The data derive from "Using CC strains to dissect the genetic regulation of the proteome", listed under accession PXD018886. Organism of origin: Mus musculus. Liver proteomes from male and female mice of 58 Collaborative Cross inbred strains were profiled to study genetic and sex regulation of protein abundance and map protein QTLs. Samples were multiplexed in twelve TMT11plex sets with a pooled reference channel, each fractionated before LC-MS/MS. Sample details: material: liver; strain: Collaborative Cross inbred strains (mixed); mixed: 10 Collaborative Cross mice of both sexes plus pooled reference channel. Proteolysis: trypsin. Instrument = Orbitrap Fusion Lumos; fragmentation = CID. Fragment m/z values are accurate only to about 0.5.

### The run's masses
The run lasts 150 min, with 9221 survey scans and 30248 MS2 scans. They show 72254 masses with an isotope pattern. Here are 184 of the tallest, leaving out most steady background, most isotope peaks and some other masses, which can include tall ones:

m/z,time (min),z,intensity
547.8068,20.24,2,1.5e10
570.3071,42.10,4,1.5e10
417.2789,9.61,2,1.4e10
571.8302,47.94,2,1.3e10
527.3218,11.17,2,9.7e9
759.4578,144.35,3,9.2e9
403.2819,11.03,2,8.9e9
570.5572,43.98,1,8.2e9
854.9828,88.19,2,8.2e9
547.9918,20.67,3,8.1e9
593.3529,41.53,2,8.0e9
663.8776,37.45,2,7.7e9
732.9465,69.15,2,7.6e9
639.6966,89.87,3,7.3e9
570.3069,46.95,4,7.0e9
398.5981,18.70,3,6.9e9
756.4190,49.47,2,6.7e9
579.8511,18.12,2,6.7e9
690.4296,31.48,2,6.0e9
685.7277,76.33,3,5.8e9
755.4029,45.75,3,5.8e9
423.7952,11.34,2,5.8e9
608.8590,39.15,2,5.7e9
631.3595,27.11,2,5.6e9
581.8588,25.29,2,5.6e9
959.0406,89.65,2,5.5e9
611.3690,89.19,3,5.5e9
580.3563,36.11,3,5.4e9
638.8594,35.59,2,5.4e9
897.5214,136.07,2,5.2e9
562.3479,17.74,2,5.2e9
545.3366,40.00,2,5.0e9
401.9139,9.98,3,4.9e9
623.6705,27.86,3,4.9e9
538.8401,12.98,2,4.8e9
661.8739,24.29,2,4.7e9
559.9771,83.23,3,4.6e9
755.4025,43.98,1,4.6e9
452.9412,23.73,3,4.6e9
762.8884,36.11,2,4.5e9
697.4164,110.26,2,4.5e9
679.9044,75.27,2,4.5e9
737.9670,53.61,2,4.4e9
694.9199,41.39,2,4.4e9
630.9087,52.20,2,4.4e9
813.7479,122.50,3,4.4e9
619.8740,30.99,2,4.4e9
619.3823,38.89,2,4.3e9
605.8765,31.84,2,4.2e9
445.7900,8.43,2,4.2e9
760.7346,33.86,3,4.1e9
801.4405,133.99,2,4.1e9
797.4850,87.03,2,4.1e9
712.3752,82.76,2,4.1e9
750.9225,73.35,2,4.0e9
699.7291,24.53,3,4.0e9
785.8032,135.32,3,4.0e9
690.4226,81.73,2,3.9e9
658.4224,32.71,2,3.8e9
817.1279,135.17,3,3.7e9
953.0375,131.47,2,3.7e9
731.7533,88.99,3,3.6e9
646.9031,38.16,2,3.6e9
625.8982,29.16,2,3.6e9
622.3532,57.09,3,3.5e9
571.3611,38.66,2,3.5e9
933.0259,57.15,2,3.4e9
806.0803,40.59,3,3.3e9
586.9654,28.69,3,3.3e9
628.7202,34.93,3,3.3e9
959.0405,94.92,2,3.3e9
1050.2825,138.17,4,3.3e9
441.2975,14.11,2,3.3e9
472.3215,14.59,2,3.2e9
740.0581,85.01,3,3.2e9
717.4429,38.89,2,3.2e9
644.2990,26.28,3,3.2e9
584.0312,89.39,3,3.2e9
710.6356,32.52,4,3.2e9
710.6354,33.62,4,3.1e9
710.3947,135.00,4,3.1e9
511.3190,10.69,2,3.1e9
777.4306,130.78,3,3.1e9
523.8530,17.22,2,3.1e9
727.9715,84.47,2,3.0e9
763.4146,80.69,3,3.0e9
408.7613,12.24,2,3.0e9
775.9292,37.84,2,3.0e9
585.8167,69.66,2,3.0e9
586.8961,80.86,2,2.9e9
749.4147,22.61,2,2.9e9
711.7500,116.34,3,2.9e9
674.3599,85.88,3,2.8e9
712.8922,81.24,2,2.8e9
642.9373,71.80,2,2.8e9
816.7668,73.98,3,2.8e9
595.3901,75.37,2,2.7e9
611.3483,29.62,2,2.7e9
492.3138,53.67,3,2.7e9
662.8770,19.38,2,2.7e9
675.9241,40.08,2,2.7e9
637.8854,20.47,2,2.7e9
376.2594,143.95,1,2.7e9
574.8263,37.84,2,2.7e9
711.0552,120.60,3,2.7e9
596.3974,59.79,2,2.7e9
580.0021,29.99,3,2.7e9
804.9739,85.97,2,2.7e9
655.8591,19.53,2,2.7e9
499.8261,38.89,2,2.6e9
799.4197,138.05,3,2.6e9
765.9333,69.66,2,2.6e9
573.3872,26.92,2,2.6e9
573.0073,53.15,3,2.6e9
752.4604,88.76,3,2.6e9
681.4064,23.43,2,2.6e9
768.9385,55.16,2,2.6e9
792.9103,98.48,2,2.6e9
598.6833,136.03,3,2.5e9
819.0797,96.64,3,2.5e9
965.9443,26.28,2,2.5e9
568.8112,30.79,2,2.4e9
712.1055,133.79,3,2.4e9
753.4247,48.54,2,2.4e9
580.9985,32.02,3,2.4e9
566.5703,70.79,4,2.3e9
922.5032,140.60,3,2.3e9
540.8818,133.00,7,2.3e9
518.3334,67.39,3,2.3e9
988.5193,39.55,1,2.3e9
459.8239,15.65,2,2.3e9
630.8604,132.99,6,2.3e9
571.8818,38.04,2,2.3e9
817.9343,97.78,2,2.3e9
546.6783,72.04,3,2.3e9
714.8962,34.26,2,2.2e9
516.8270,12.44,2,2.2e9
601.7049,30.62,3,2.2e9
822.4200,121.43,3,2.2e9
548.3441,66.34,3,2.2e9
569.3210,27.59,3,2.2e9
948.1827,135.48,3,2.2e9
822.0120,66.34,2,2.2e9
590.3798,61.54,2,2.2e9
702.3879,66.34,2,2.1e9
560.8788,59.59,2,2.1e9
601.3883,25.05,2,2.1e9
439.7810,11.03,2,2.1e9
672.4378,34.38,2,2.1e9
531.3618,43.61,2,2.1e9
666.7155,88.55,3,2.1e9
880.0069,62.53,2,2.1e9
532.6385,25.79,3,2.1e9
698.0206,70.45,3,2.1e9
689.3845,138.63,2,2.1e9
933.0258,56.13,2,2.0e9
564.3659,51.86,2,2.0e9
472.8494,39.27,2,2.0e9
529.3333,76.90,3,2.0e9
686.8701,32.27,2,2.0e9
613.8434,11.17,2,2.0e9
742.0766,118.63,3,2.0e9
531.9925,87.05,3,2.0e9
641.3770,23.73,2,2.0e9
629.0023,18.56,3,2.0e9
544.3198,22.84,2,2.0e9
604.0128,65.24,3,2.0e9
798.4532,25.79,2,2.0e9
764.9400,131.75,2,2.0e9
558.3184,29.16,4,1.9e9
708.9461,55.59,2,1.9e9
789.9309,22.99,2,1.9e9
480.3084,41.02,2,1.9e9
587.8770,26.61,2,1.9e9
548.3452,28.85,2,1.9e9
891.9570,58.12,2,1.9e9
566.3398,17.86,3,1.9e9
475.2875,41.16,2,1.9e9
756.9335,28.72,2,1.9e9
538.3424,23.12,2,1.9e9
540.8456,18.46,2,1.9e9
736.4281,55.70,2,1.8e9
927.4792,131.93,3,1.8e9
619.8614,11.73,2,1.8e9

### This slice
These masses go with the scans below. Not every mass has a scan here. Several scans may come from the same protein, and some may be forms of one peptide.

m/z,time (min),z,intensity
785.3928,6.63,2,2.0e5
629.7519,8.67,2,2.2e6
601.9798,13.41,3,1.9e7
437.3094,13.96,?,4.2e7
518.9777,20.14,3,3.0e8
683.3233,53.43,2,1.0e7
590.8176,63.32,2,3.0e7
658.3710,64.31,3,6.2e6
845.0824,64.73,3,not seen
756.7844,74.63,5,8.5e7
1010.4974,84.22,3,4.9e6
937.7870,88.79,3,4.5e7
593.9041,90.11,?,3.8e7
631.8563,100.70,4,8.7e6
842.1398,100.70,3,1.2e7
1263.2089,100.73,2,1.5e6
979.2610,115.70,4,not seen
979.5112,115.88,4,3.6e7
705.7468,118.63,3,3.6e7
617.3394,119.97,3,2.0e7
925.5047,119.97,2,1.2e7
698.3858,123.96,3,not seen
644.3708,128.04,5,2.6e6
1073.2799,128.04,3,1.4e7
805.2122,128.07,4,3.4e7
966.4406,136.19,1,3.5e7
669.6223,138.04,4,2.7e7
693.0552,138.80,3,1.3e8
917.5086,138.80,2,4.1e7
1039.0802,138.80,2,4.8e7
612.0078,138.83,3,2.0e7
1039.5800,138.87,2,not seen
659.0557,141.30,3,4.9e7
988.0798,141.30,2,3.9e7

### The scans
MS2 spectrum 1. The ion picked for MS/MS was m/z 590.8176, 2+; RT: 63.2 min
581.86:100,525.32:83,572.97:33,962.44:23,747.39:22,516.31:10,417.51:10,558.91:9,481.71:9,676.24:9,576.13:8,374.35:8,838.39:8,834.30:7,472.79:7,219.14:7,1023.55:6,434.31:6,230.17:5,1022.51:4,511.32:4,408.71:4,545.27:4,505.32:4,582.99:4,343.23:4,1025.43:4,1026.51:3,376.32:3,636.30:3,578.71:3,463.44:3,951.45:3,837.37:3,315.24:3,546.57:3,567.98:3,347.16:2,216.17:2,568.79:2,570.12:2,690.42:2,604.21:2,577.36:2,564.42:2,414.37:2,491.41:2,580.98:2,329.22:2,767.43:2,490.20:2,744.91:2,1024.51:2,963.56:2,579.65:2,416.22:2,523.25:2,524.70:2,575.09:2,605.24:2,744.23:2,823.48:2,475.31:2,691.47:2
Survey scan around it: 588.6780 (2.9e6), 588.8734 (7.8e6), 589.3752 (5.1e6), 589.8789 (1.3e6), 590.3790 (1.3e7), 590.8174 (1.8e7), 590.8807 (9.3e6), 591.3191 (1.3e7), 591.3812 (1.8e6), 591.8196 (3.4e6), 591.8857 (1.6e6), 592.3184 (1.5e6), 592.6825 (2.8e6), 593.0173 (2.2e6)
Peaks accounted for: y2 219.14, y3 347.16, y4 434.31, y5 505.32, y6 636.30, y7 767.43, b2 414.37, b3 545.27, b4 676.24, b5 747.39, b6 834.30, b7 962.44, y3-H2O 329.22, p-H2O++ 581.86, b7 M+1 963.56
Suggested sequence: [TMT6plex]-AIMMASQSL
Reliability: very high
Competing matches: nothing close
Source protein: Acetyl-CoA acetyltransferase, mitochondrial (Acat1, Q8QZT1)

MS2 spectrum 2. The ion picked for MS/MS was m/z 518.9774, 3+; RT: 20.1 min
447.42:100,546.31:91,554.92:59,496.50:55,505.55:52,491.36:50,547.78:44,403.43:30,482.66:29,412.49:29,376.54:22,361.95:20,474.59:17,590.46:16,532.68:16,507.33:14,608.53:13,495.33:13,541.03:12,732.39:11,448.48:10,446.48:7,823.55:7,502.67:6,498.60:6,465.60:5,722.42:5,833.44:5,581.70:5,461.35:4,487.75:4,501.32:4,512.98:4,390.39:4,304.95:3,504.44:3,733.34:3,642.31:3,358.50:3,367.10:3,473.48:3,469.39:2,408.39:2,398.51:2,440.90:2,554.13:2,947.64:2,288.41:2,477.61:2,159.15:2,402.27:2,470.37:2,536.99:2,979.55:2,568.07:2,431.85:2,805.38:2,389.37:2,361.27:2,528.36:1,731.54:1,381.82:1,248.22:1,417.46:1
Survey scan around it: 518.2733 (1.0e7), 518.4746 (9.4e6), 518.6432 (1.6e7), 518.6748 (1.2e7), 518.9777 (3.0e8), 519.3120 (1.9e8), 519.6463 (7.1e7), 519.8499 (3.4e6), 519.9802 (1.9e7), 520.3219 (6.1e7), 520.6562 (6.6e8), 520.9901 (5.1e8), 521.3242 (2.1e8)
Peaks accounted for: y1 376.54, y2 447.42, y3 546.31, y4 732.39, y4++ 367.10, y5 833.44, y6 947.64, y6++ 474.59, b2 495.33, b3 608.53, b3++ 304.95, b4 722.42, b4++ 361.95, b5 823.55, b5++ 412.49, b6++ 505.55, b7++ 554.92, b5-H2O++ 403.43, b6-H2O++ 496.50, b8++ or b3-H2O 590.46, y2 M+1 448.48, y4 M+1 733.34
Suggested sequence: [TMT6plex]-QHINTWVAK[TMT6plex]
Reliability: very high
Competing matches: nothing close
Source protein: Serpin B6 (Serpinb6, Q60854)

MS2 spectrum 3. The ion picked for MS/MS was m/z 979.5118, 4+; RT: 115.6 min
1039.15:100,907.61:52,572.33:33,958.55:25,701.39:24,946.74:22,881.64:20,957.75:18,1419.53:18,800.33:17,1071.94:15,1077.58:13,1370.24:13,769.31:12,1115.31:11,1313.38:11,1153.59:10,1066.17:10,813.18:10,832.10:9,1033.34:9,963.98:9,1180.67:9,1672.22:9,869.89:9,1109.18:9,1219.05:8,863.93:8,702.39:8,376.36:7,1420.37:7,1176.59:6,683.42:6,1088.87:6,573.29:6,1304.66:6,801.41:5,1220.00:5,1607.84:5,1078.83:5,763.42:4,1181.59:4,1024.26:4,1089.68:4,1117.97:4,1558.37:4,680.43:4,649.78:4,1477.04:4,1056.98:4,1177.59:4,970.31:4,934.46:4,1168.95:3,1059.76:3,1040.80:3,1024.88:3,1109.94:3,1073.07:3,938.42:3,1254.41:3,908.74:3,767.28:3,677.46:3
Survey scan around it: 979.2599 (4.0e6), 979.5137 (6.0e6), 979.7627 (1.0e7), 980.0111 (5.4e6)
Peaks accounted for: y1 376.36, y3 572.33, y4 701.39, y5 800.33, y7 1077.58, y8 1176.59, y13++ 869.89, b9++ 680.43, b11++ 767.28, b12++ 832.10, b13++ 881.64, b14++ 938.42, b18++ 1153.59, b19++ 1219.05, b23++ 1419.53, b27++ 1672.22, y4-H2O 683.42, b21++ or y22++ 1313.38, y3 M+1 573.29, y4 M+1 702.39, y5 M+1 801.41, y8 M+1 1177.59
Suggested sequence: [TMT6plex]-K[TMT6plex]PTTDEGTASSEVNATEEMSTLVNYVEPVK[TMT6plex] selected as M+1
Reliability: moderate
Competing matches: [TMT6plex]-K[TMT6plex]PTTDEGTASSEVNATEEMSTLVN[Deamidated]YVEPVK[TMT6plex], very low
The extra dalton could be deamidation or an isotope peak.
Source protein: 1-phosphatidylinositol 4,5-bisphosphate phosphodiesterase beta-3 (Plcb3, P51432)

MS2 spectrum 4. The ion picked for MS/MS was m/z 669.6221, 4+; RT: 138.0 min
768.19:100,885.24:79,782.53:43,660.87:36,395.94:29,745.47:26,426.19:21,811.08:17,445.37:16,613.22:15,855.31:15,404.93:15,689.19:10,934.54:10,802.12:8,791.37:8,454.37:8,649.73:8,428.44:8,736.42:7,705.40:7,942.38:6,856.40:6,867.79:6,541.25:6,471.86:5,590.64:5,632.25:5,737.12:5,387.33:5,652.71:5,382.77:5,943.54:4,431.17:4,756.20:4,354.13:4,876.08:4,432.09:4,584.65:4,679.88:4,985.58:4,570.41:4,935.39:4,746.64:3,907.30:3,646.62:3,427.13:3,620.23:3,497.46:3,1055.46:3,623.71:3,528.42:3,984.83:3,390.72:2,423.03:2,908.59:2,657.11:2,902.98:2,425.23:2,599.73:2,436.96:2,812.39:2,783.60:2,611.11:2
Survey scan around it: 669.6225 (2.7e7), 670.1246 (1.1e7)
Peaks accounted for: y3 425.23, y6 855.31, y7 942.38, y8 1055.46, y15++ 885.24, y16++ 934.54, b3 570.41, b5++ 404.93, b6++ 454.37, b11++ 689.19, b12++ 745.47, b13++ 811.08, b5-NH3 791.37, b5-H2O++ 395.94, b13-H2O++ 802.12, y6 M+1 856.40, y7 M+1 943.54
Suggested sequence: [TMT6plex]-ILNHTVPSGDLLMLSPFWLHR
Reliability: very high
Competing matches: nothing close
Source protein: 24-hydroxycholesterol 7-alpha-hydroxylase (Cyp39a1, Q9JKJ9)

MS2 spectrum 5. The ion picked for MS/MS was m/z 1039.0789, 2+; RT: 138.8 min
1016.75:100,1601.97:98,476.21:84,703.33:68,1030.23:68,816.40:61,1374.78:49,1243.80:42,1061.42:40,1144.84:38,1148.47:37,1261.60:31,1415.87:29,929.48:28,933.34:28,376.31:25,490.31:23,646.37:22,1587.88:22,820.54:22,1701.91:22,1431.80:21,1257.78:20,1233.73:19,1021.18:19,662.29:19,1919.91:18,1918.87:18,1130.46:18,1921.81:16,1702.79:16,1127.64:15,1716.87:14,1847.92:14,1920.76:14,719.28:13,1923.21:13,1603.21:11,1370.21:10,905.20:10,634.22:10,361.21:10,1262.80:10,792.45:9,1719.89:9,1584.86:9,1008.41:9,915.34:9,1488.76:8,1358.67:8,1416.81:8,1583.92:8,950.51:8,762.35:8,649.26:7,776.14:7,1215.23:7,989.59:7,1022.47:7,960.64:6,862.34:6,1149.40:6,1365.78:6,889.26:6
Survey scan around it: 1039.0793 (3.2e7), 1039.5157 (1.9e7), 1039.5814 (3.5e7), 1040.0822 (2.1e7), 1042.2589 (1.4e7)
Peaks accounted for: y1 376.31, y2 490.31, y4 646.37, y5 703.33, y6 816.40, y7 929.48, y8 1016.75, y9 1144.84, y10 1257.78, y12 1415.87, y13 1601.97, y14 1716.87, b1 361.21, b2 476.21, b3 662.29, b4 719.28, b5 820.54, b6 933.34, b7 1061.42, b8 1148.47, b9 1261.60, b10 1374.78, b11 1431.80, b12 1488.76, b13 1587.88, b14 1701.91, y9-NH3 1127.64, y13-H2O 1583.92, y13-NH3 1584.86, b6-H2O 915.34, b8-H2O 1130.46, a3 634.22, a5 or y13-H2O++ 792.45, p-H2O++ 1030.23, b8 M+1 1149.40, y12 M+1 1416.81, b14 M+1 1702.79
Suggested sequence: [TMT6plex]-MDWGTLQSILGGVNK[TMT6plex]
Reliability: very high
Competing matches: nothing close
Source protein: Gap junction beta-2 protein (Gjb2, Q00977)

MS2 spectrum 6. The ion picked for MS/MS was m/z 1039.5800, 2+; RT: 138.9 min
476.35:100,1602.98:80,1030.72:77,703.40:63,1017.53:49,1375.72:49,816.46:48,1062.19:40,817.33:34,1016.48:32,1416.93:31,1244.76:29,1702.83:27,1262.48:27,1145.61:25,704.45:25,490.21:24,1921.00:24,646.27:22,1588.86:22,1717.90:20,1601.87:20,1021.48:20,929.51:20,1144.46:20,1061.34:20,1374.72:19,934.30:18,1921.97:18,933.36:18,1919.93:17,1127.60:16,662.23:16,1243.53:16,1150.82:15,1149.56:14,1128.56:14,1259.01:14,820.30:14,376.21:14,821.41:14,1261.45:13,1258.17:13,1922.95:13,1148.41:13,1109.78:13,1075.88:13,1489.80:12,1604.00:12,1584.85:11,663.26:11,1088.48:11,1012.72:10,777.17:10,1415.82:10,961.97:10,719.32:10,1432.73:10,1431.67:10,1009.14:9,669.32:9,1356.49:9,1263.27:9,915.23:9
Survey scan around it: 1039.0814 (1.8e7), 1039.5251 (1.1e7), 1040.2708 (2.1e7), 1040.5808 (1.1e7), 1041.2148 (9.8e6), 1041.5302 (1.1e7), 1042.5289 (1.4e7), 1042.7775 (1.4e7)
Compared with scan 5, this peptide measures about 1.00 Da heavier. Shared peaks include scan 5's b6, y1, y2, y4, y5, y6, y7 and y8.
Peaks accounted for: y1 376.21, y2 490.21, y4 646.27, y5 703.40, y6 816.46, y7 929.51, y8 1016.48, y9 1145.61, y12 1416.93, y13 1602.98, y14 1717.90, b2 476.35, b3 662.23, b4 719.32, b5 820.30, b6 933.36, b7 1062.19, b8 1149.56, b9 1262.48, b10 1375.72, b11 1432.73, b12 1489.80, b13 1588.86, b14 1702.83, y9-H2O 1127.60, y13-H2O 1584.85, b6-H2O 915.23, p-H2O++ 1030.72, y5 M+1 704.45, y9-H2O M+1 1128.56, y13 M+1 1604.00
Suggested sequence: [TMT6plex]-MDWGTLQ[Deamidated]SILGGVNK[TMT6plex]
Reliability: low
Competing matches: [TMT6plex]-MDWGTLQSILGGVNK[TMT6plex] selected as M+1, very low
The extra dalton could be deamidation or an isotope peak.
Source protein: Gap junction beta-2 protein (Gjb2, Q00977)

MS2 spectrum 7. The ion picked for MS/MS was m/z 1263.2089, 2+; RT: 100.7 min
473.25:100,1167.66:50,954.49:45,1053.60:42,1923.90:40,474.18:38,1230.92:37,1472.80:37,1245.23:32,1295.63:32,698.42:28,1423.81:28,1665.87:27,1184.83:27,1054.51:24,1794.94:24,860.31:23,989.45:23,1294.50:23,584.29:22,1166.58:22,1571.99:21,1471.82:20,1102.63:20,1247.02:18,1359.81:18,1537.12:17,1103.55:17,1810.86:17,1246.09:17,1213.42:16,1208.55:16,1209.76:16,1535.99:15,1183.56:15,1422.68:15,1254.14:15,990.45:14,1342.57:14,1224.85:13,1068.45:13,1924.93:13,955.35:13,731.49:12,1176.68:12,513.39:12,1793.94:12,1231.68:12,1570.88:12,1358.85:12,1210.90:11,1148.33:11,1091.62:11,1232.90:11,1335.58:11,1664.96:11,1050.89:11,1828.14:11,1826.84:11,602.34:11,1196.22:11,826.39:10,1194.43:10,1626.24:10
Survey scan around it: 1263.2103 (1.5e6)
Peaks accounted for: y2 473.25, y3 602.34, y4 731.49, y5 860.31, y6 989.45, y7 1102.63, y8 1230.92, y9 1358.85, y10 1471.82, y11 1570.88, y13 1826.84, y17++ 1091.62, b3 513.39, b5 698.42, b6 826.39, b7 954.49, b8 1053.60, b9 1166.58, b11 1422.68, b12 1535.99, b13 1664.96, b14 1793.94, y3-H2O 584.29, y2 M+1 474.18, b7 M+1 955.35, y6 M+1 990.45, b8 M+1 1054.51, y7 M+1 1103.55, b12 M+1 1537.12
Suggested sequence: [TMT6plex]-LVAGQQQVLQQLEEEEPK[TMT6plex] selected as M+1
Reliability: very high
Competing matches: nothing close
Source protein: 1-phosphatidylinositol 4,5-bisphosphate phosphodiesterase beta-3 (Plcb3, P51432)

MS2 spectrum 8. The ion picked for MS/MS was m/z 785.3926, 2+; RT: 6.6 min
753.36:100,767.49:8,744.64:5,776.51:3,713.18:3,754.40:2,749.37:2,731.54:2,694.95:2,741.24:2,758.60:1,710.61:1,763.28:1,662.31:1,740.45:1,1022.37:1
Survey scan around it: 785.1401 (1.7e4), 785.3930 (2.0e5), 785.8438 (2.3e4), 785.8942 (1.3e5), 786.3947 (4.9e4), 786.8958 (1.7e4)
Peaks accounted for: p-H2O++ 776.51
Suggested sequence: [TMT6plex]-M[Oxidation]GNC[Carbamidomethyl]AENTAK[TMT6plex]
Reliability: low
Competing matches: nothing close
Source protein: Acetyl-CoA acetyltransferase, mitochondrial (Acat1, Q8QZT1), if the peptide is right

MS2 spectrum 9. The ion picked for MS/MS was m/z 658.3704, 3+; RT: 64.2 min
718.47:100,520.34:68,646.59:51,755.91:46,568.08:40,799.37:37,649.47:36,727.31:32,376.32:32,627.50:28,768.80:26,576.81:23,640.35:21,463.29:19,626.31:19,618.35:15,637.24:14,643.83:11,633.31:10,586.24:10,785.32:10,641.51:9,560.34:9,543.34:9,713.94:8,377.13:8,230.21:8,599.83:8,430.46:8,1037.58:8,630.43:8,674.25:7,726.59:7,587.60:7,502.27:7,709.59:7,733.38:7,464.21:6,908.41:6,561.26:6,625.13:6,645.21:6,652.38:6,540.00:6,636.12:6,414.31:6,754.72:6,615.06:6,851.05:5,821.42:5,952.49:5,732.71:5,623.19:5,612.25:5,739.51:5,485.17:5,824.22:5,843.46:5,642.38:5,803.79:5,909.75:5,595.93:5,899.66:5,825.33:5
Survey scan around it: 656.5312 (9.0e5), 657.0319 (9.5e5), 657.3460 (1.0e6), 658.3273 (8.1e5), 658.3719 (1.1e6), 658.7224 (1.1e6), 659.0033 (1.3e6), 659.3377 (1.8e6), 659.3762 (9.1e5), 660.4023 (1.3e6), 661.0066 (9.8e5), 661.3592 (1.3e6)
Peaks accounted for: y1 376.32, y2 463.29, y3 520.34, y4 633.31, y6 821.42, b7 952.49, b9++ 576.81, b10++ 627.50, b12++ 727.31, b13++ 755.91, b14++ 799.37, b9-H2O++ 568.08, b10-H2O++ 618.35, b12-H2O++ 718.47, y1 M+1 377.13, y2 M+1 464.21
Suggested sequence: [TMT6plex]-SYSGSIQSLTSIGSK[TMT6plex]
Reliability: high
Competing matches: nothing close
Source protein: Rho GTPase-activating protein 42 (Arhgap42, B2RQE8)

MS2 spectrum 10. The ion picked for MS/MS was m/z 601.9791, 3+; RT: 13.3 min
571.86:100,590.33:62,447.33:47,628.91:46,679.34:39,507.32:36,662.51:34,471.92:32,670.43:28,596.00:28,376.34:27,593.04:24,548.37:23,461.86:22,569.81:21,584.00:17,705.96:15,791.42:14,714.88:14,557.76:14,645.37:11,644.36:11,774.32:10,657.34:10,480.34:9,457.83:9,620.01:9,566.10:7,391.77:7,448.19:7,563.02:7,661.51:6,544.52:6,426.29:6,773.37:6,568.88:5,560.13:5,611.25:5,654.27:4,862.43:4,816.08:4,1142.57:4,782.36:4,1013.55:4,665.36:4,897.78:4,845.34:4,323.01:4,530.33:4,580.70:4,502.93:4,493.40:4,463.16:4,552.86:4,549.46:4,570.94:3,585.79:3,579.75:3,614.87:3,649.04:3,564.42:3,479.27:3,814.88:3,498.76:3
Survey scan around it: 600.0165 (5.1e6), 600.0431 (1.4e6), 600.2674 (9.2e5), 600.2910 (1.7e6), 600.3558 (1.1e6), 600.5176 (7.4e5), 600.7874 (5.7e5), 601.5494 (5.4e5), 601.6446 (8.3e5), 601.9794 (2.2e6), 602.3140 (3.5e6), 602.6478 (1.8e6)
Peaks accounted for: y1 376.34, y2 447.33, y3 548.37, y4 662.51, y5 791.42, y6 862.43, y8++ 568.88, b2 480.34, b5 782.36, b5++ 391.77, b6++ 471.92, b7 1013.55, b7++ 507.32, b8 1142.57, b8++ 571.86, b9++ 628.91, b10++ 679.34, b11++ 714.88, y3-H2O 530.33, y4-H2O 644.36, y4-NH3 645.37, b9-H2O++ 620.01, b10-H2O++ 670.43, b11-H2O++ 705.96, p-H2O+++ 596.00, y2 M+1 448.19, y3 M+1 549.46
Suggested sequence: [TMT6plex]-IHMGNC[Carbamidomethyl]AENTAK[TMT6plex]
Reliability: very high
Competing matches: nothing close
Source protein: Acetyl-CoA acetyltransferase, mitochondrial (Acat1, Q8QZT1)

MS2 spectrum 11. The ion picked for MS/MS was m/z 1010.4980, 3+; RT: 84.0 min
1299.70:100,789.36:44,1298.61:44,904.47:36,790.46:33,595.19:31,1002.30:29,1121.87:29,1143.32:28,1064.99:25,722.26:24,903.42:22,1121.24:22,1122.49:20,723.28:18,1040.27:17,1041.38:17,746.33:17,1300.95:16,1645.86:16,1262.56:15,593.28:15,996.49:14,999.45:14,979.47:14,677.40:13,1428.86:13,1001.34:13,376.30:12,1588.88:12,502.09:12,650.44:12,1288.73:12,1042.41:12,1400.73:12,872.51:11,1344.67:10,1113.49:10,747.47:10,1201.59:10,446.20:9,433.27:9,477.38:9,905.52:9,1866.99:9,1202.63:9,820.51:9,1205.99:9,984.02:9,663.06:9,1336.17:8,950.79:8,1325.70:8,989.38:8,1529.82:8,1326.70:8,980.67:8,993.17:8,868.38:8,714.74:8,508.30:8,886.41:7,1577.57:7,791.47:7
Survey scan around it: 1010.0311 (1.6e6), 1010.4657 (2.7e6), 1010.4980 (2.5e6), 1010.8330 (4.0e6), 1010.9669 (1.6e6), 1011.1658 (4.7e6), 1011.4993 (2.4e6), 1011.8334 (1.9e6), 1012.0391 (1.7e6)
Peaks accounted for: y4 508.30, y7 789.36, y8 903.42, y12++ 663.06, b4 746.33, b6 904.47, b19++ 1121.24, b8-H2O 1113.49, b11-H2O 1400.73, b4 M+1 747.47, b6 M+1 905.52
Suggested sequence: [TMT6plex]-C[Carbamidomethyl]IQDTGVQGVMSAEGNLHNPALFEGR
Reliability: high
Competing matches: nothing close
Source protein: tRNA-dihydrouridine(16/17) synthase [NAD(P)(+)]-like (Dus1l, Q8C2P3)

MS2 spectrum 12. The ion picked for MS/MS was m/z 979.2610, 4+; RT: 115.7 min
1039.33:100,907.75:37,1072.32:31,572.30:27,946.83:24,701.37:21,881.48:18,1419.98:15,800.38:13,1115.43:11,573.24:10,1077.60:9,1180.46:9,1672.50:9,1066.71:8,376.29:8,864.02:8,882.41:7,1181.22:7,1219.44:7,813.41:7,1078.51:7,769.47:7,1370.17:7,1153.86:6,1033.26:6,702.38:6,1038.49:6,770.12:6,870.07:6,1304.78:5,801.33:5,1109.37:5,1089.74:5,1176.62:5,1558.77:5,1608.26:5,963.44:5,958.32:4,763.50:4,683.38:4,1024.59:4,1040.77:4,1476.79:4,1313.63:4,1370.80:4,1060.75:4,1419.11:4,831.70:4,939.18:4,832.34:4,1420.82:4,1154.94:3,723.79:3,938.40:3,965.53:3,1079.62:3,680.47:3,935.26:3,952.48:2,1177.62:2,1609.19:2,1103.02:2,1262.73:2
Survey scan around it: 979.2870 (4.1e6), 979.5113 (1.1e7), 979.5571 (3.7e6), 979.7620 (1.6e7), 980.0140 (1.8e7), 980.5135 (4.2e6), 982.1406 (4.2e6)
Peaks accounted for: y1 376.29, y3 572.30, y4 701.37, y5 800.38, y6 963.44, y7 1077.60, y8 1176.62, b9++ 680.47, b10++ 723.79, b13++ 881.48, b14++ 938.40, b16++ 1024.59, b20++ 1262.73, b23++ 1419.11, y4-H2O 683.38, y3 M+1 573.24, y4 M+1 702.38, y5 M+1 801.33, y7 M+1 1078.51, y8 M+1 1177.62
Suggested sequence: [TMT6plex]-K[TMT6plex]PTTDEGTASSEVNATEEMSTLVNYVEPVK[TMT6plex]
Reliability: very high
Competing matches: nothing close
Source protein: 1-phosphatidylinositol 4,5-bisphosphate phosphodiesterase beta-3 (Plcb3, P51432)

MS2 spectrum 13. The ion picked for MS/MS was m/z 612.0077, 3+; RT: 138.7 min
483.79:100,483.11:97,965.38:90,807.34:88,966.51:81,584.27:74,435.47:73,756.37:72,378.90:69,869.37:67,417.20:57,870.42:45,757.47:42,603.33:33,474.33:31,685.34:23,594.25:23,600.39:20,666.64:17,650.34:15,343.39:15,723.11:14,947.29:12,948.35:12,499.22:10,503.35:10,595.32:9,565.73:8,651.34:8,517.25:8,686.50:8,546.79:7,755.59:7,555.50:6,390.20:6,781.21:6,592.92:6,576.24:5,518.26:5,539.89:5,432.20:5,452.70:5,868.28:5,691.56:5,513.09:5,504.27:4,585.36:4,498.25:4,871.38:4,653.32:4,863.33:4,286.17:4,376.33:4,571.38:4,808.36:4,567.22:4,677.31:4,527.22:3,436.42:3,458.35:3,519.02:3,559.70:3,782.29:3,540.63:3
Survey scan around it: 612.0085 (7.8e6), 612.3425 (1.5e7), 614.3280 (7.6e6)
Peaks accounted for: y3 390.20, y4 503.35, y5 650.34, y7 868.28, y8 965.38, y8++ 483.11, y9++ 539.89, b2 458.35, b3 571.38, b4 685.34, b4++ 343.39, b5 756.37, b6 869.37, b8++ 527.22, b9++ 592.92, b10++ 666.64, b11++ 723.11, y4 M+1 504.27, y5 M+1 651.34, b4 M+1 686.50, b5 M+1 757.47, b6 M+1 870.42
Suggested sequence: [TMT6plex]-DLLNALPSMFINTR
Reliability: very high
Competing matches: nothing close
Source protein: SEC24 homolog B, COPII coat complex component (Sec24b, Q80ZX0)

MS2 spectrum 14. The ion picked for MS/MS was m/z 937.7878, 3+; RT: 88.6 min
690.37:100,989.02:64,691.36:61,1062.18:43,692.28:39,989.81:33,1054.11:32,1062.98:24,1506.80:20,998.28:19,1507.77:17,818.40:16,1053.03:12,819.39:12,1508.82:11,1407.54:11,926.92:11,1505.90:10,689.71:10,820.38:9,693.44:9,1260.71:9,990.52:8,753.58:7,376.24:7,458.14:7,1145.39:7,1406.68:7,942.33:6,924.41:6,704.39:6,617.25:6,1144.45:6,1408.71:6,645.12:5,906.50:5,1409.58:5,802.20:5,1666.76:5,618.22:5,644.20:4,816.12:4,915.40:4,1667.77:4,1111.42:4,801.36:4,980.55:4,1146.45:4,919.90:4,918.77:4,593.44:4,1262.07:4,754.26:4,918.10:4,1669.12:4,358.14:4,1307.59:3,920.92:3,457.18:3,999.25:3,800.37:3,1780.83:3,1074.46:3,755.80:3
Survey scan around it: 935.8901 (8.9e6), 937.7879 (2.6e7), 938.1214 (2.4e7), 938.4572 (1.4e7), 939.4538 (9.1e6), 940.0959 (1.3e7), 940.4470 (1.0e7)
Peaks accounted for: y1 376.24, y3 593.44, y4 690.37, y5 818.40, y15++ 998.28, b2 458.14, b3 644.20, b8 1144.45, b10 1406.68, b11 1505.90, b11++ 753.58, y5-H2O 800.37, y5-NH3 801.36
Suggested sequence: [TMT6plex]-EVWGDEQADFVC[Carbamidomethyl]NTLQPGC[Carbamidomethyl]K[TMT6plex]
Reliability: very high
Competing matches: nothing close
Source protein: Gap junction beta-2 protein (Gjb2, Q00977)

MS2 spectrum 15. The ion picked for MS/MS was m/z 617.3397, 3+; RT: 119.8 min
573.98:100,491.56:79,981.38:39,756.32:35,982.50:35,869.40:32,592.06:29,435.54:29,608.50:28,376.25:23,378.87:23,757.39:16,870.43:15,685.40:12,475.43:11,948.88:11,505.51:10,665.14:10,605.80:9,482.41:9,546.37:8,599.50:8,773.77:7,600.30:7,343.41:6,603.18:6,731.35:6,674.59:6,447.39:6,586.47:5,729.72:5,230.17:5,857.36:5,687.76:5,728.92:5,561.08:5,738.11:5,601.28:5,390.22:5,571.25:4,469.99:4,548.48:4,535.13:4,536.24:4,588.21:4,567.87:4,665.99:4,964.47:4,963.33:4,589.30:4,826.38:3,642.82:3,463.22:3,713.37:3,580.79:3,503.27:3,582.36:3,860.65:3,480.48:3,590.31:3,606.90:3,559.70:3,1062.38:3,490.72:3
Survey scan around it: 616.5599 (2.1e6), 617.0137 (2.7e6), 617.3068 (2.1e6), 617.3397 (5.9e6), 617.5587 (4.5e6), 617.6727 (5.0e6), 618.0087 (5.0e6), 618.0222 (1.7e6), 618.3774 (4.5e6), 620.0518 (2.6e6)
Relative to scan 13, this peptide measures about 16.00 Da heavier. Recurring here: scan 13's b3, b4, b5, b6, y3 and y4. Moved by the same mass, divided by the ion's charge: scan 13's y8 to 981.38, y8++ to 491.56.
Peaks accounted for: y3 390.22, y4 503.27, y8 981.38, y8++ 491.56, b3 571.25, b4 685.40, b5 756.32, b5++ 378.87, b6 869.40, y8-H2O++ 482.41, b9-H2O++ 592.06, b10-H2O++ 665.14, b5 M+1 757.39, b6 M+1 870.43
Suggested sequence: [TMT6plex]-DLLNALPSM[Oxidation]FINTR
Reliability: high
Competing matches: nothing close
Source protein: SEC24 homolog B, COPII coat complex component (Sec24b, Q80ZX0)

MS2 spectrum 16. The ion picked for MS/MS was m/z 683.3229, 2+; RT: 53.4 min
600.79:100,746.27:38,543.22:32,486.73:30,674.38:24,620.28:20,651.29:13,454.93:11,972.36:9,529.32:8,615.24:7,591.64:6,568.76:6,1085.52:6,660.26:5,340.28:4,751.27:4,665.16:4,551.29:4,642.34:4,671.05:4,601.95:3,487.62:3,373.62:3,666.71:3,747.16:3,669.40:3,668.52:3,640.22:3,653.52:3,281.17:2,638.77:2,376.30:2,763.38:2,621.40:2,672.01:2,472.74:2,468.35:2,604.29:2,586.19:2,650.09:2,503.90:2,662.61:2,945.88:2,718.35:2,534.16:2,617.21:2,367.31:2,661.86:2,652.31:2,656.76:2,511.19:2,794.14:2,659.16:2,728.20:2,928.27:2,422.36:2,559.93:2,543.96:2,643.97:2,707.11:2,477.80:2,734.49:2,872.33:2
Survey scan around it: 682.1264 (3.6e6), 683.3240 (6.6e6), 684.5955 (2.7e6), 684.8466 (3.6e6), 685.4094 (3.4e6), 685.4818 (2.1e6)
Peaks accounted for: y2 281.17, y5 620.28, y6 751.27, b2 468.35, b3 615.24, b4 746.27, b6 972.36, b6++ 486.73, b7 1085.52, b7++ 543.22, b8++ 600.79, p-H2O++ 674.38, y5 M+1 621.40, b4 M+1 747.16
Suggested sequence: [TMT6plex]-HTM[Oxidation]MPELDF
Reliability: high
Competing matches: nothing close
Source protein: Perilipin-5 (Plin5, Q8BVZ1)

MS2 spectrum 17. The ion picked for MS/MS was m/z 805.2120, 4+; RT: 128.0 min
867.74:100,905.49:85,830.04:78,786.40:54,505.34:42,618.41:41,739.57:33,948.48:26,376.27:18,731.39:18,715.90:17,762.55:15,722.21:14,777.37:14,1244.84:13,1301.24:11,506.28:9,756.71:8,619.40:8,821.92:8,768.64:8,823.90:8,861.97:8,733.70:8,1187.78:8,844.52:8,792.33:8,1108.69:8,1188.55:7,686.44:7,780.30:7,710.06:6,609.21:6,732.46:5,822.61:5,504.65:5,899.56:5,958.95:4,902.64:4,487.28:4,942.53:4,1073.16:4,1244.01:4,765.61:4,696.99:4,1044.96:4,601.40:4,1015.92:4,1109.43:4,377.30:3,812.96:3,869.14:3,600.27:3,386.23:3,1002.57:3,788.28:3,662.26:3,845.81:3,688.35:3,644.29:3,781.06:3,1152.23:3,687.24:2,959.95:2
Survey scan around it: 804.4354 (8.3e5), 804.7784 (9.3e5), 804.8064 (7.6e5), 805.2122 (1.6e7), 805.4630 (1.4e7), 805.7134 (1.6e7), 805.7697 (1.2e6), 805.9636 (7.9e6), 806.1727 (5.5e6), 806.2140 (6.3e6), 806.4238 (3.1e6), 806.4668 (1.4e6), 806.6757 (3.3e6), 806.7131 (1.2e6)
Peaks accounted for: y1 376.27, y2 505.34, y3 618.41, y4 731.39, y5 844.52, y7 1002.57, y11 1244.84, b9++ 686.44, b10++ 722.21, b11++ 765.61, b12++ 821.92, b14++ 958.95, b18++ 1073.16, b19++ 1108.69, b20++ 1152.23, y2-H2O 487.28, b11-H2O++ 756.71, y1 M+1 377.30, y2 M+1 506.28, y3 M+1 619.40, y4 M+1 732.46
Suggested sequence: [TMT6plex]-ALK[TMT6plex]PGEFGLASIC[Carbamidomethyl]NGGGGASALLIEK[TMT6plex]
Reliability: very high
Competing matches: nothing close
Source protein: Acetyl-CoA acetyltransferase, mitochondrial (Acat1, Q8QZT1)

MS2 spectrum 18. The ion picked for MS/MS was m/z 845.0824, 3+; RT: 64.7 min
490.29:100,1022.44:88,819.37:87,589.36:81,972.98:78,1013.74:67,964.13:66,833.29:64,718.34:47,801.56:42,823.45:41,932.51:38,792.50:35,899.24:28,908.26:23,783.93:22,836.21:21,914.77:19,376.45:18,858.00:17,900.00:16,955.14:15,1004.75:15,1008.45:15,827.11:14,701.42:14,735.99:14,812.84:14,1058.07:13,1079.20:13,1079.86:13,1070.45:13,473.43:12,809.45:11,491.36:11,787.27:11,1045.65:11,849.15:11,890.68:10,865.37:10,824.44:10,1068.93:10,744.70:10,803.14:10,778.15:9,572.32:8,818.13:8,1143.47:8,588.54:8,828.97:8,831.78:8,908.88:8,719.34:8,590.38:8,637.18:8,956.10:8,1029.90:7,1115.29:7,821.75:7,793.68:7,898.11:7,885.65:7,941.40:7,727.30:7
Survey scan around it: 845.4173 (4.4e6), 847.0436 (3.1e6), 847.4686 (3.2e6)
Peaks accounted for: y2 490.29, y3 589.36, y4 718.34, y5 819.37, y6 932.51, y7 1045.65, y13++ 865.37, y18++ 1058.07, y19++ 1115.29, y20++ 1143.47, b10 941.40, b13++ 637.18, b14++ 701.42, b15++ 744.70, b16++ 801.56, b17++ 858.00, b18++ 908.26, b20++ 1022.44, y3-NH3 572.32, b9-NH3 787.27, b15-H2O++ 735.99, b16-H2O++ 792.50, b21-H2O++ 1070.45, b19++ or y15++ 972.98, y2 M+1 491.36, y3 M+1 590.38, y4 M+1 719.34
Suggested sequence: C[Carbamidomethyl]SGNGGGDVHQGFQSLLTEVNK[TMT6plex]
Reliability: very high
Competing matches: nothing close
Source protein: Serpin B6 (Serpinb6, Q60854)

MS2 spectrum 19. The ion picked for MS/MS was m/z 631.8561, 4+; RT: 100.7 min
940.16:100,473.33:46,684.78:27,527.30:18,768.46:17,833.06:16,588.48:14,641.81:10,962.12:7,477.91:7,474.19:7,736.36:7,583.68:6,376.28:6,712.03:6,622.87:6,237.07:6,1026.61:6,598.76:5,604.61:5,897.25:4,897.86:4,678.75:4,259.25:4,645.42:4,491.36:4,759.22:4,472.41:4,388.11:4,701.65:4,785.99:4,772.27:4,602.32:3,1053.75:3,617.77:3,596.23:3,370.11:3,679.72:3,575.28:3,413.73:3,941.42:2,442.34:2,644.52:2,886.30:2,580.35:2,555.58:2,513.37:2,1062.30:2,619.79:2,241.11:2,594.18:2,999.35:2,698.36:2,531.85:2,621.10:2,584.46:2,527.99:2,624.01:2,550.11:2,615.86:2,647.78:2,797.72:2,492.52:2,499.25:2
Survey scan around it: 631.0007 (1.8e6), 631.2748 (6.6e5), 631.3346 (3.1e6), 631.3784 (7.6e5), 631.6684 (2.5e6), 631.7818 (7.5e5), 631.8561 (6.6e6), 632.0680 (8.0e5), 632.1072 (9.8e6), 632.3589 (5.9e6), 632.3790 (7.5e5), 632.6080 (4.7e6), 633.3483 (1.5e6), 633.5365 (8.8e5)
Peaks accounted for: y1 376.28, y2 473.33, y3 602.32, y10++ 736.36, y11++ 785.99, b2 442.34, b3 513.37, b5 698.36, b8 1053.75, b8++ 527.30, b12++ 768.46, b13++ 833.06, y2 M+1 474.19
Suggested sequence: [TMT6plex]-LVAGQQQVLQQLEEEEPK[TMT6plex]
Reliability: high
Competing matches: nothing close
Source protein: 1-phosphatidylinositol 4,5-bisphosphate phosphodiesterase beta-3 (Plcb3, P51432)

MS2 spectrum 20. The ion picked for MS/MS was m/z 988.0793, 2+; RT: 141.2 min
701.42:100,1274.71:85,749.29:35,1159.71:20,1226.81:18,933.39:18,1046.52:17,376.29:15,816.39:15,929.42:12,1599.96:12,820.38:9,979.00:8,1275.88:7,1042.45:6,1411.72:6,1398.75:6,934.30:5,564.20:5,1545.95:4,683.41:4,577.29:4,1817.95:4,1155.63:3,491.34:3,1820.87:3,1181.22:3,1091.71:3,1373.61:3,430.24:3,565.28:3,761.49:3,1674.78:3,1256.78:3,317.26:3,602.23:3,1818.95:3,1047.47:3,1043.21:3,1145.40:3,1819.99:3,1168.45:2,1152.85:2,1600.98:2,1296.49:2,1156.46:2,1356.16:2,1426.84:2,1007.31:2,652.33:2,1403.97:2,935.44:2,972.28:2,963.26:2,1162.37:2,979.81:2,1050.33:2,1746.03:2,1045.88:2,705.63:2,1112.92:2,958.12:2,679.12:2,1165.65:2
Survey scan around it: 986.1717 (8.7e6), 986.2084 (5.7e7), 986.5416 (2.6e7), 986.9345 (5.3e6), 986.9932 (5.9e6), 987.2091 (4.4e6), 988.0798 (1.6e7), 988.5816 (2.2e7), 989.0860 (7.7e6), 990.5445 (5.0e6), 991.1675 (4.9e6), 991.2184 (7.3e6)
Peaks accounted for: y1 376.29, y2 491.34, y4 701.42, y5 816.39, y6 929.42, y7 1042.45, y8 1155.63, y9 1226.81, y11 1398.75, y12 1545.95, b1 317.26, b2 430.24, b3 577.29, b5 749.29, b6 820.38, b7 933.39, b8 1046.52, b9 1159.71, b10 1274.71, b13 1599.96, y4-H2O 683.41, b10-H2O 1256.78, p-H2O++ 979.00, b7 M+1 934.30, b8 M+1 1047.47, y8 M+1 1156.46, b10 M+1 1275.88, b13 M+1 1600.98
Suggested sequence: [TMT6plex]-SIFGDALLIDPLDK[TMT6plex]
Reliability: very high
Competing matches: nothing close
Source protein: 1-phosphatidylinositol 4,5-bisphosphate phosphodiesterase beta-3 (Plcb3, P51432)

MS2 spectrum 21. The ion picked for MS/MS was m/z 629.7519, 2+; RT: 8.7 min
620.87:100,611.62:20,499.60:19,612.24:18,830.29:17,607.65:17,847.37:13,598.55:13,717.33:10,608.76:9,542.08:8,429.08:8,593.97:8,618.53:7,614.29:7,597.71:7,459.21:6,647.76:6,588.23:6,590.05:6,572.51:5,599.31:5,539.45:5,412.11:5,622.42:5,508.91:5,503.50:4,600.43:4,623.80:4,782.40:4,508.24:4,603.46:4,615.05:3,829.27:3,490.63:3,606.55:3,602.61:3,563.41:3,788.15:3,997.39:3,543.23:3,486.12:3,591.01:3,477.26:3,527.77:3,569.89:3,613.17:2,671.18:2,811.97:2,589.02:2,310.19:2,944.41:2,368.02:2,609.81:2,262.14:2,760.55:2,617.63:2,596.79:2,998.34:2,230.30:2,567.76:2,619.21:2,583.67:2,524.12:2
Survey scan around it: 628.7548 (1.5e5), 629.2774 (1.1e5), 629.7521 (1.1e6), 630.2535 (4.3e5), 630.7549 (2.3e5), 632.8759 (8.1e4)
Peaks accounted for: no assignments
Suggested sequence: unknown

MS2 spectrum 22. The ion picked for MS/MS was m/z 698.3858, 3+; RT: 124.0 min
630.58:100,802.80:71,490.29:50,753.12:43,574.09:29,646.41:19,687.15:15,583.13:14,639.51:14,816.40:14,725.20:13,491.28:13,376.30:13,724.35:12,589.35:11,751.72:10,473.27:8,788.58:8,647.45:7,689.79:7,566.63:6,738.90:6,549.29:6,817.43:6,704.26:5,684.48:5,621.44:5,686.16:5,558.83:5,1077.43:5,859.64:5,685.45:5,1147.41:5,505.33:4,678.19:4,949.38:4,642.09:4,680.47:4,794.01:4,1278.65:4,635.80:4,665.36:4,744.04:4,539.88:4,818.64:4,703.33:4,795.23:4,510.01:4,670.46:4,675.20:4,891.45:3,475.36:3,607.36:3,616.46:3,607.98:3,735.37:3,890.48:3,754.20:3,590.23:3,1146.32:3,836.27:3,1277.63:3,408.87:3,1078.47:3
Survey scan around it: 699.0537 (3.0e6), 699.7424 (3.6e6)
Relative to scan 5, the neutral mass is about 15.99 Da heavier. Shared peaks include that scan's y1, y2, y4, y5 and y6. Shifted by that mass: scan 5's b4 to 735.37, b5 to 836.27, b6 to 949.38, b7 to 1077.43, b9 to 1277.63.
Peaks accounted for: y1 376.30, y2 490.29, y3 589.35, y4 646.41, y5 703.33, y6 816.40, b4 735.37, b5 836.27, b6 949.38, b7 1077.43, b8++ 583.13, b9 1277.63, b9++ 639.51, b11++ 724.35, b12++ 753.12, b13++ 802.80, y2-NH3 473.27, b9-H2O++ 630.58, y2 M+1 491.28, y3 M+1 590.23, y4 M+1 647.45, y6 M+1 817.43, b7 M+1 1078.47
Suggested sequence: [TMT6plex]-M[Oxidation]DWGTLQSILGGVNK[TMT6plex]
Reliability: very high
Competing matches: nothing close
Source protein: Gap junction beta-2 protein (Gjb2, Q00977)

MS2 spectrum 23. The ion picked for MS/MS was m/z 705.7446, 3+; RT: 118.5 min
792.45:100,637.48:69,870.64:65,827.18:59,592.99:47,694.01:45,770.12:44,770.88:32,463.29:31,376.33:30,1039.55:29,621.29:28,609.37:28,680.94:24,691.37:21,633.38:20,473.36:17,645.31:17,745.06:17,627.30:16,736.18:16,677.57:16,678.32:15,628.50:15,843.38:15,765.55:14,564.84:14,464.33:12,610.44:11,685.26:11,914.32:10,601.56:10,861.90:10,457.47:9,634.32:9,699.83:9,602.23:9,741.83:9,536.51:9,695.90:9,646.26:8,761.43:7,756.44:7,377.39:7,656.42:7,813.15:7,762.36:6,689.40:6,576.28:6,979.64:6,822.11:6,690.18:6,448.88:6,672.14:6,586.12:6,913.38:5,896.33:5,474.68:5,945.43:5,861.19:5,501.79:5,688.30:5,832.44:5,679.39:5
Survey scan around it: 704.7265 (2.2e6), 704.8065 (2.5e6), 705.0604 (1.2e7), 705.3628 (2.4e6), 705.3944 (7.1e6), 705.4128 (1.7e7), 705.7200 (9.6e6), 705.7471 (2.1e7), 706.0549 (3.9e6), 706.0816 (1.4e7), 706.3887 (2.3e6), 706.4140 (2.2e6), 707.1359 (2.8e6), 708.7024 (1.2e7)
Peaks accounted for: y1 376.33, y4 627.30, y7++ 457.47, y10++ 586.12, b5 685.26, b6 832.44, b7 945.43, b8++ 501.79, b10++ 602.23, b11++ 637.48, b12++ 680.94, b13++ 745.06, b16++ 870.64, y4-H2O 609.37, b9-H2O++ 536.51, b10-H2O++ 592.99, p-H2O+++ 699.83, y1 M+1 377.39, y4-H2O M+1 610.44
Suggested sequence: [TMT6plex]-TPIGSFLGSLASQPAT[Dehydrated]K[TMT6plex]
Reliability: very low
Competing matches: [TMT6plex]-TPIGSFLGS[Dehydrated]LASQPATK[TMT6plex], very low; [TMT6plex]-TPIGSFLGSLAS[Dehydrated]QPATK[TMT6plex], very low
Too few site-determining ions to place the modification firmly.
Source protein: Acetyl-CoA acetyltransferase, mitochondrial (Acat1, Q8QZT1), if the peptide is right

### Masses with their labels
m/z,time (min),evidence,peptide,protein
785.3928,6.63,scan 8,[TMT6plex]-M[Oxidation]GNC[Carbamidomethyl]AENTAK[TMT6plex] (uncertain),"Acat1, if the peptide is right"
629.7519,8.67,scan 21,unassigned,-
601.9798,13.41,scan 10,[TMT6plex]-IHMGNC[Carbamidomethyl]AENTAK[TMT6plex],Acat1
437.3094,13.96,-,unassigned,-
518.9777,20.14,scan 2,[TMT6plex]-QHINTWVAK[TMT6plex],Serpinb6
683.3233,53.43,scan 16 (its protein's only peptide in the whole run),[TMT6plex]-HTM[Oxidation]MPELDF,Plin5 (rests on one peptide)
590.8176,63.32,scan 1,[TMT6plex]-AIMMASQSL,Acat1
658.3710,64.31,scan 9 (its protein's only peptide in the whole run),[TMT6plex]-SYSGSIQSLTSIGSK[TMT6plex],Arhgap42 (rests on one peptide)
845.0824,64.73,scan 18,C[Carbamidomethyl]SGNGGGDVHQGFQSLLTEVNK[TMT6plex],Serpinb6
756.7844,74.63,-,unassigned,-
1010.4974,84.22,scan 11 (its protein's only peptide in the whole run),[TMT6plex]-C[Carbamidomethyl]IQDTGVQGVMSAEGNLHNPALFEGR,Dus1l (rests on one peptide)
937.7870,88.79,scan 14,[TMT6plex]-EVWGDEQADFVC[Carbamidomethyl]NTLQPGC[Carbamidomethyl]K[TMT6plex],Gjb2
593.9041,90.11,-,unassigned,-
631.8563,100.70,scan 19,[TMT6plex]-LVAGQQQVLQQLEEEEPK[TMT6plex],Plcb3
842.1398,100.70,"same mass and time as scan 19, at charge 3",[TMT6plex]-LVAGQQQVLQQLEEEEPK[TMT6plex],Plcb3
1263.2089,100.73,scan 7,[TMT6plex]-LVAGQQQVLQQLEEEEPK[TMT6plex] selected as M+1,Plcb3
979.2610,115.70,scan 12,[TMT6plex]-K[TMT6plex]PTTDEGTASSEVNATEEMSTLVNYVEPVK[TMT6plex],Plcb3
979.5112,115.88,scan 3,[TMT6plex]-K[TMT6plex]PTTDEGTASSEVNATEEMSTLVNYVEPVK[TMT6plex] selected as M+1 (uncertain),Plcb3
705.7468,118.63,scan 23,[TMT6plex]-TPIGSFLGSLASQPAT[Dehydrated]K[TMT6plex] (only a guess),"Acat1, if the peptide is right"
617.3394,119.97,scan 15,[TMT6plex]-DLLNALPSM[Oxidation]FINTR,Sec24b
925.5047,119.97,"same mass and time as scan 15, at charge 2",[TMT6plex]-DLLNALPSM[Oxidation]FINTR,Sec24b
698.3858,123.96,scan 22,[TMT6plex]-M[Oxidation]DWGTLQSILGGVNK[TMT6plex],Gjb2
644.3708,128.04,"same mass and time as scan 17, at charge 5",[TMT6plex]-ALK[TMT6plex]PGEFGLASIC[Carbamidomethyl]NGGGGASALLIEK[TMT6plex],Acat1
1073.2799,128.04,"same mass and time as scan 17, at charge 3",[TMT6plex]-ALK[TMT6plex]PGEFGLASIC[Carbamidomethyl]NGGGGASALLIEK[TMT6plex],Acat1
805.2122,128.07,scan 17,[TMT6plex]-ALK[TMT6plex]PGEFGLASIC[Carbamidomethyl]NGGGGASALLIEK[TMT6plex],Acat1
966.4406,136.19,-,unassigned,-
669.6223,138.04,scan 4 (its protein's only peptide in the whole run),[TMT6plex]-ILNHTVPSGDLLMLSPFWLHR,Cyp39a1 (rests on one peptide)
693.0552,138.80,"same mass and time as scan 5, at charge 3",[TMT6plex]-MDWGTLQSILGGVNK[TMT6plex],Gjb2
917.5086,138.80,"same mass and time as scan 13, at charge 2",[TMT6plex]-DLLNALPSMFINTR,Sec24b
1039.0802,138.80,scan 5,[TMT6plex]-MDWGTLQSILGGVNK[TMT6plex],Gjb2
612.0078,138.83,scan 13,[TMT6plex]-DLLNALPSMFINTR,Sec24b
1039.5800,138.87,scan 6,[TMT6plex]-MDWGTLQ[Deamidated]SILGGVNK[TMT6plex] (uncertain),Gjb2
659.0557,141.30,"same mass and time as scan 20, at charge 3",[TMT6plex]-SIFGDALLIDPLDK[TMT6plex],Plcb3
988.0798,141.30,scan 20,[TMT6plex]-SIFGDALLIDPLDK[TMT6plex],Plcb3

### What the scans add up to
- Scans 1, 10 and 17: 3 peptides of Acetyl-CoA acetyltransferase, mitochondrial (Acat1, Q8QZT1). These scans cover residues 129-137, 188-199 and 398-423 of its 424 residues. Scans 8 and 23 may belong here too.
- Scans 2 and 18: 2 peptides of Serpin B6 (Serpinb6, Q60854). These scans cover residues 62-83 and 134-142 of its 378 residues.
- Scans 3, 7, 12, 19 and 20: 3 peptides of 1-phosphatidylinositol 4,5-bisphosphate phosphodiesterase beta-3 (Plcb3, P51432). These scans cover residues 431-444, 573-602 and 1150-1167 of its 1234 residues.
- Scans 5, 6, 14 and 22: 2 peptides of Gap junction beta-2 protein (Gjb2, Q00977). These scans cover residues 1-15 and 42-61 of its 226 residues.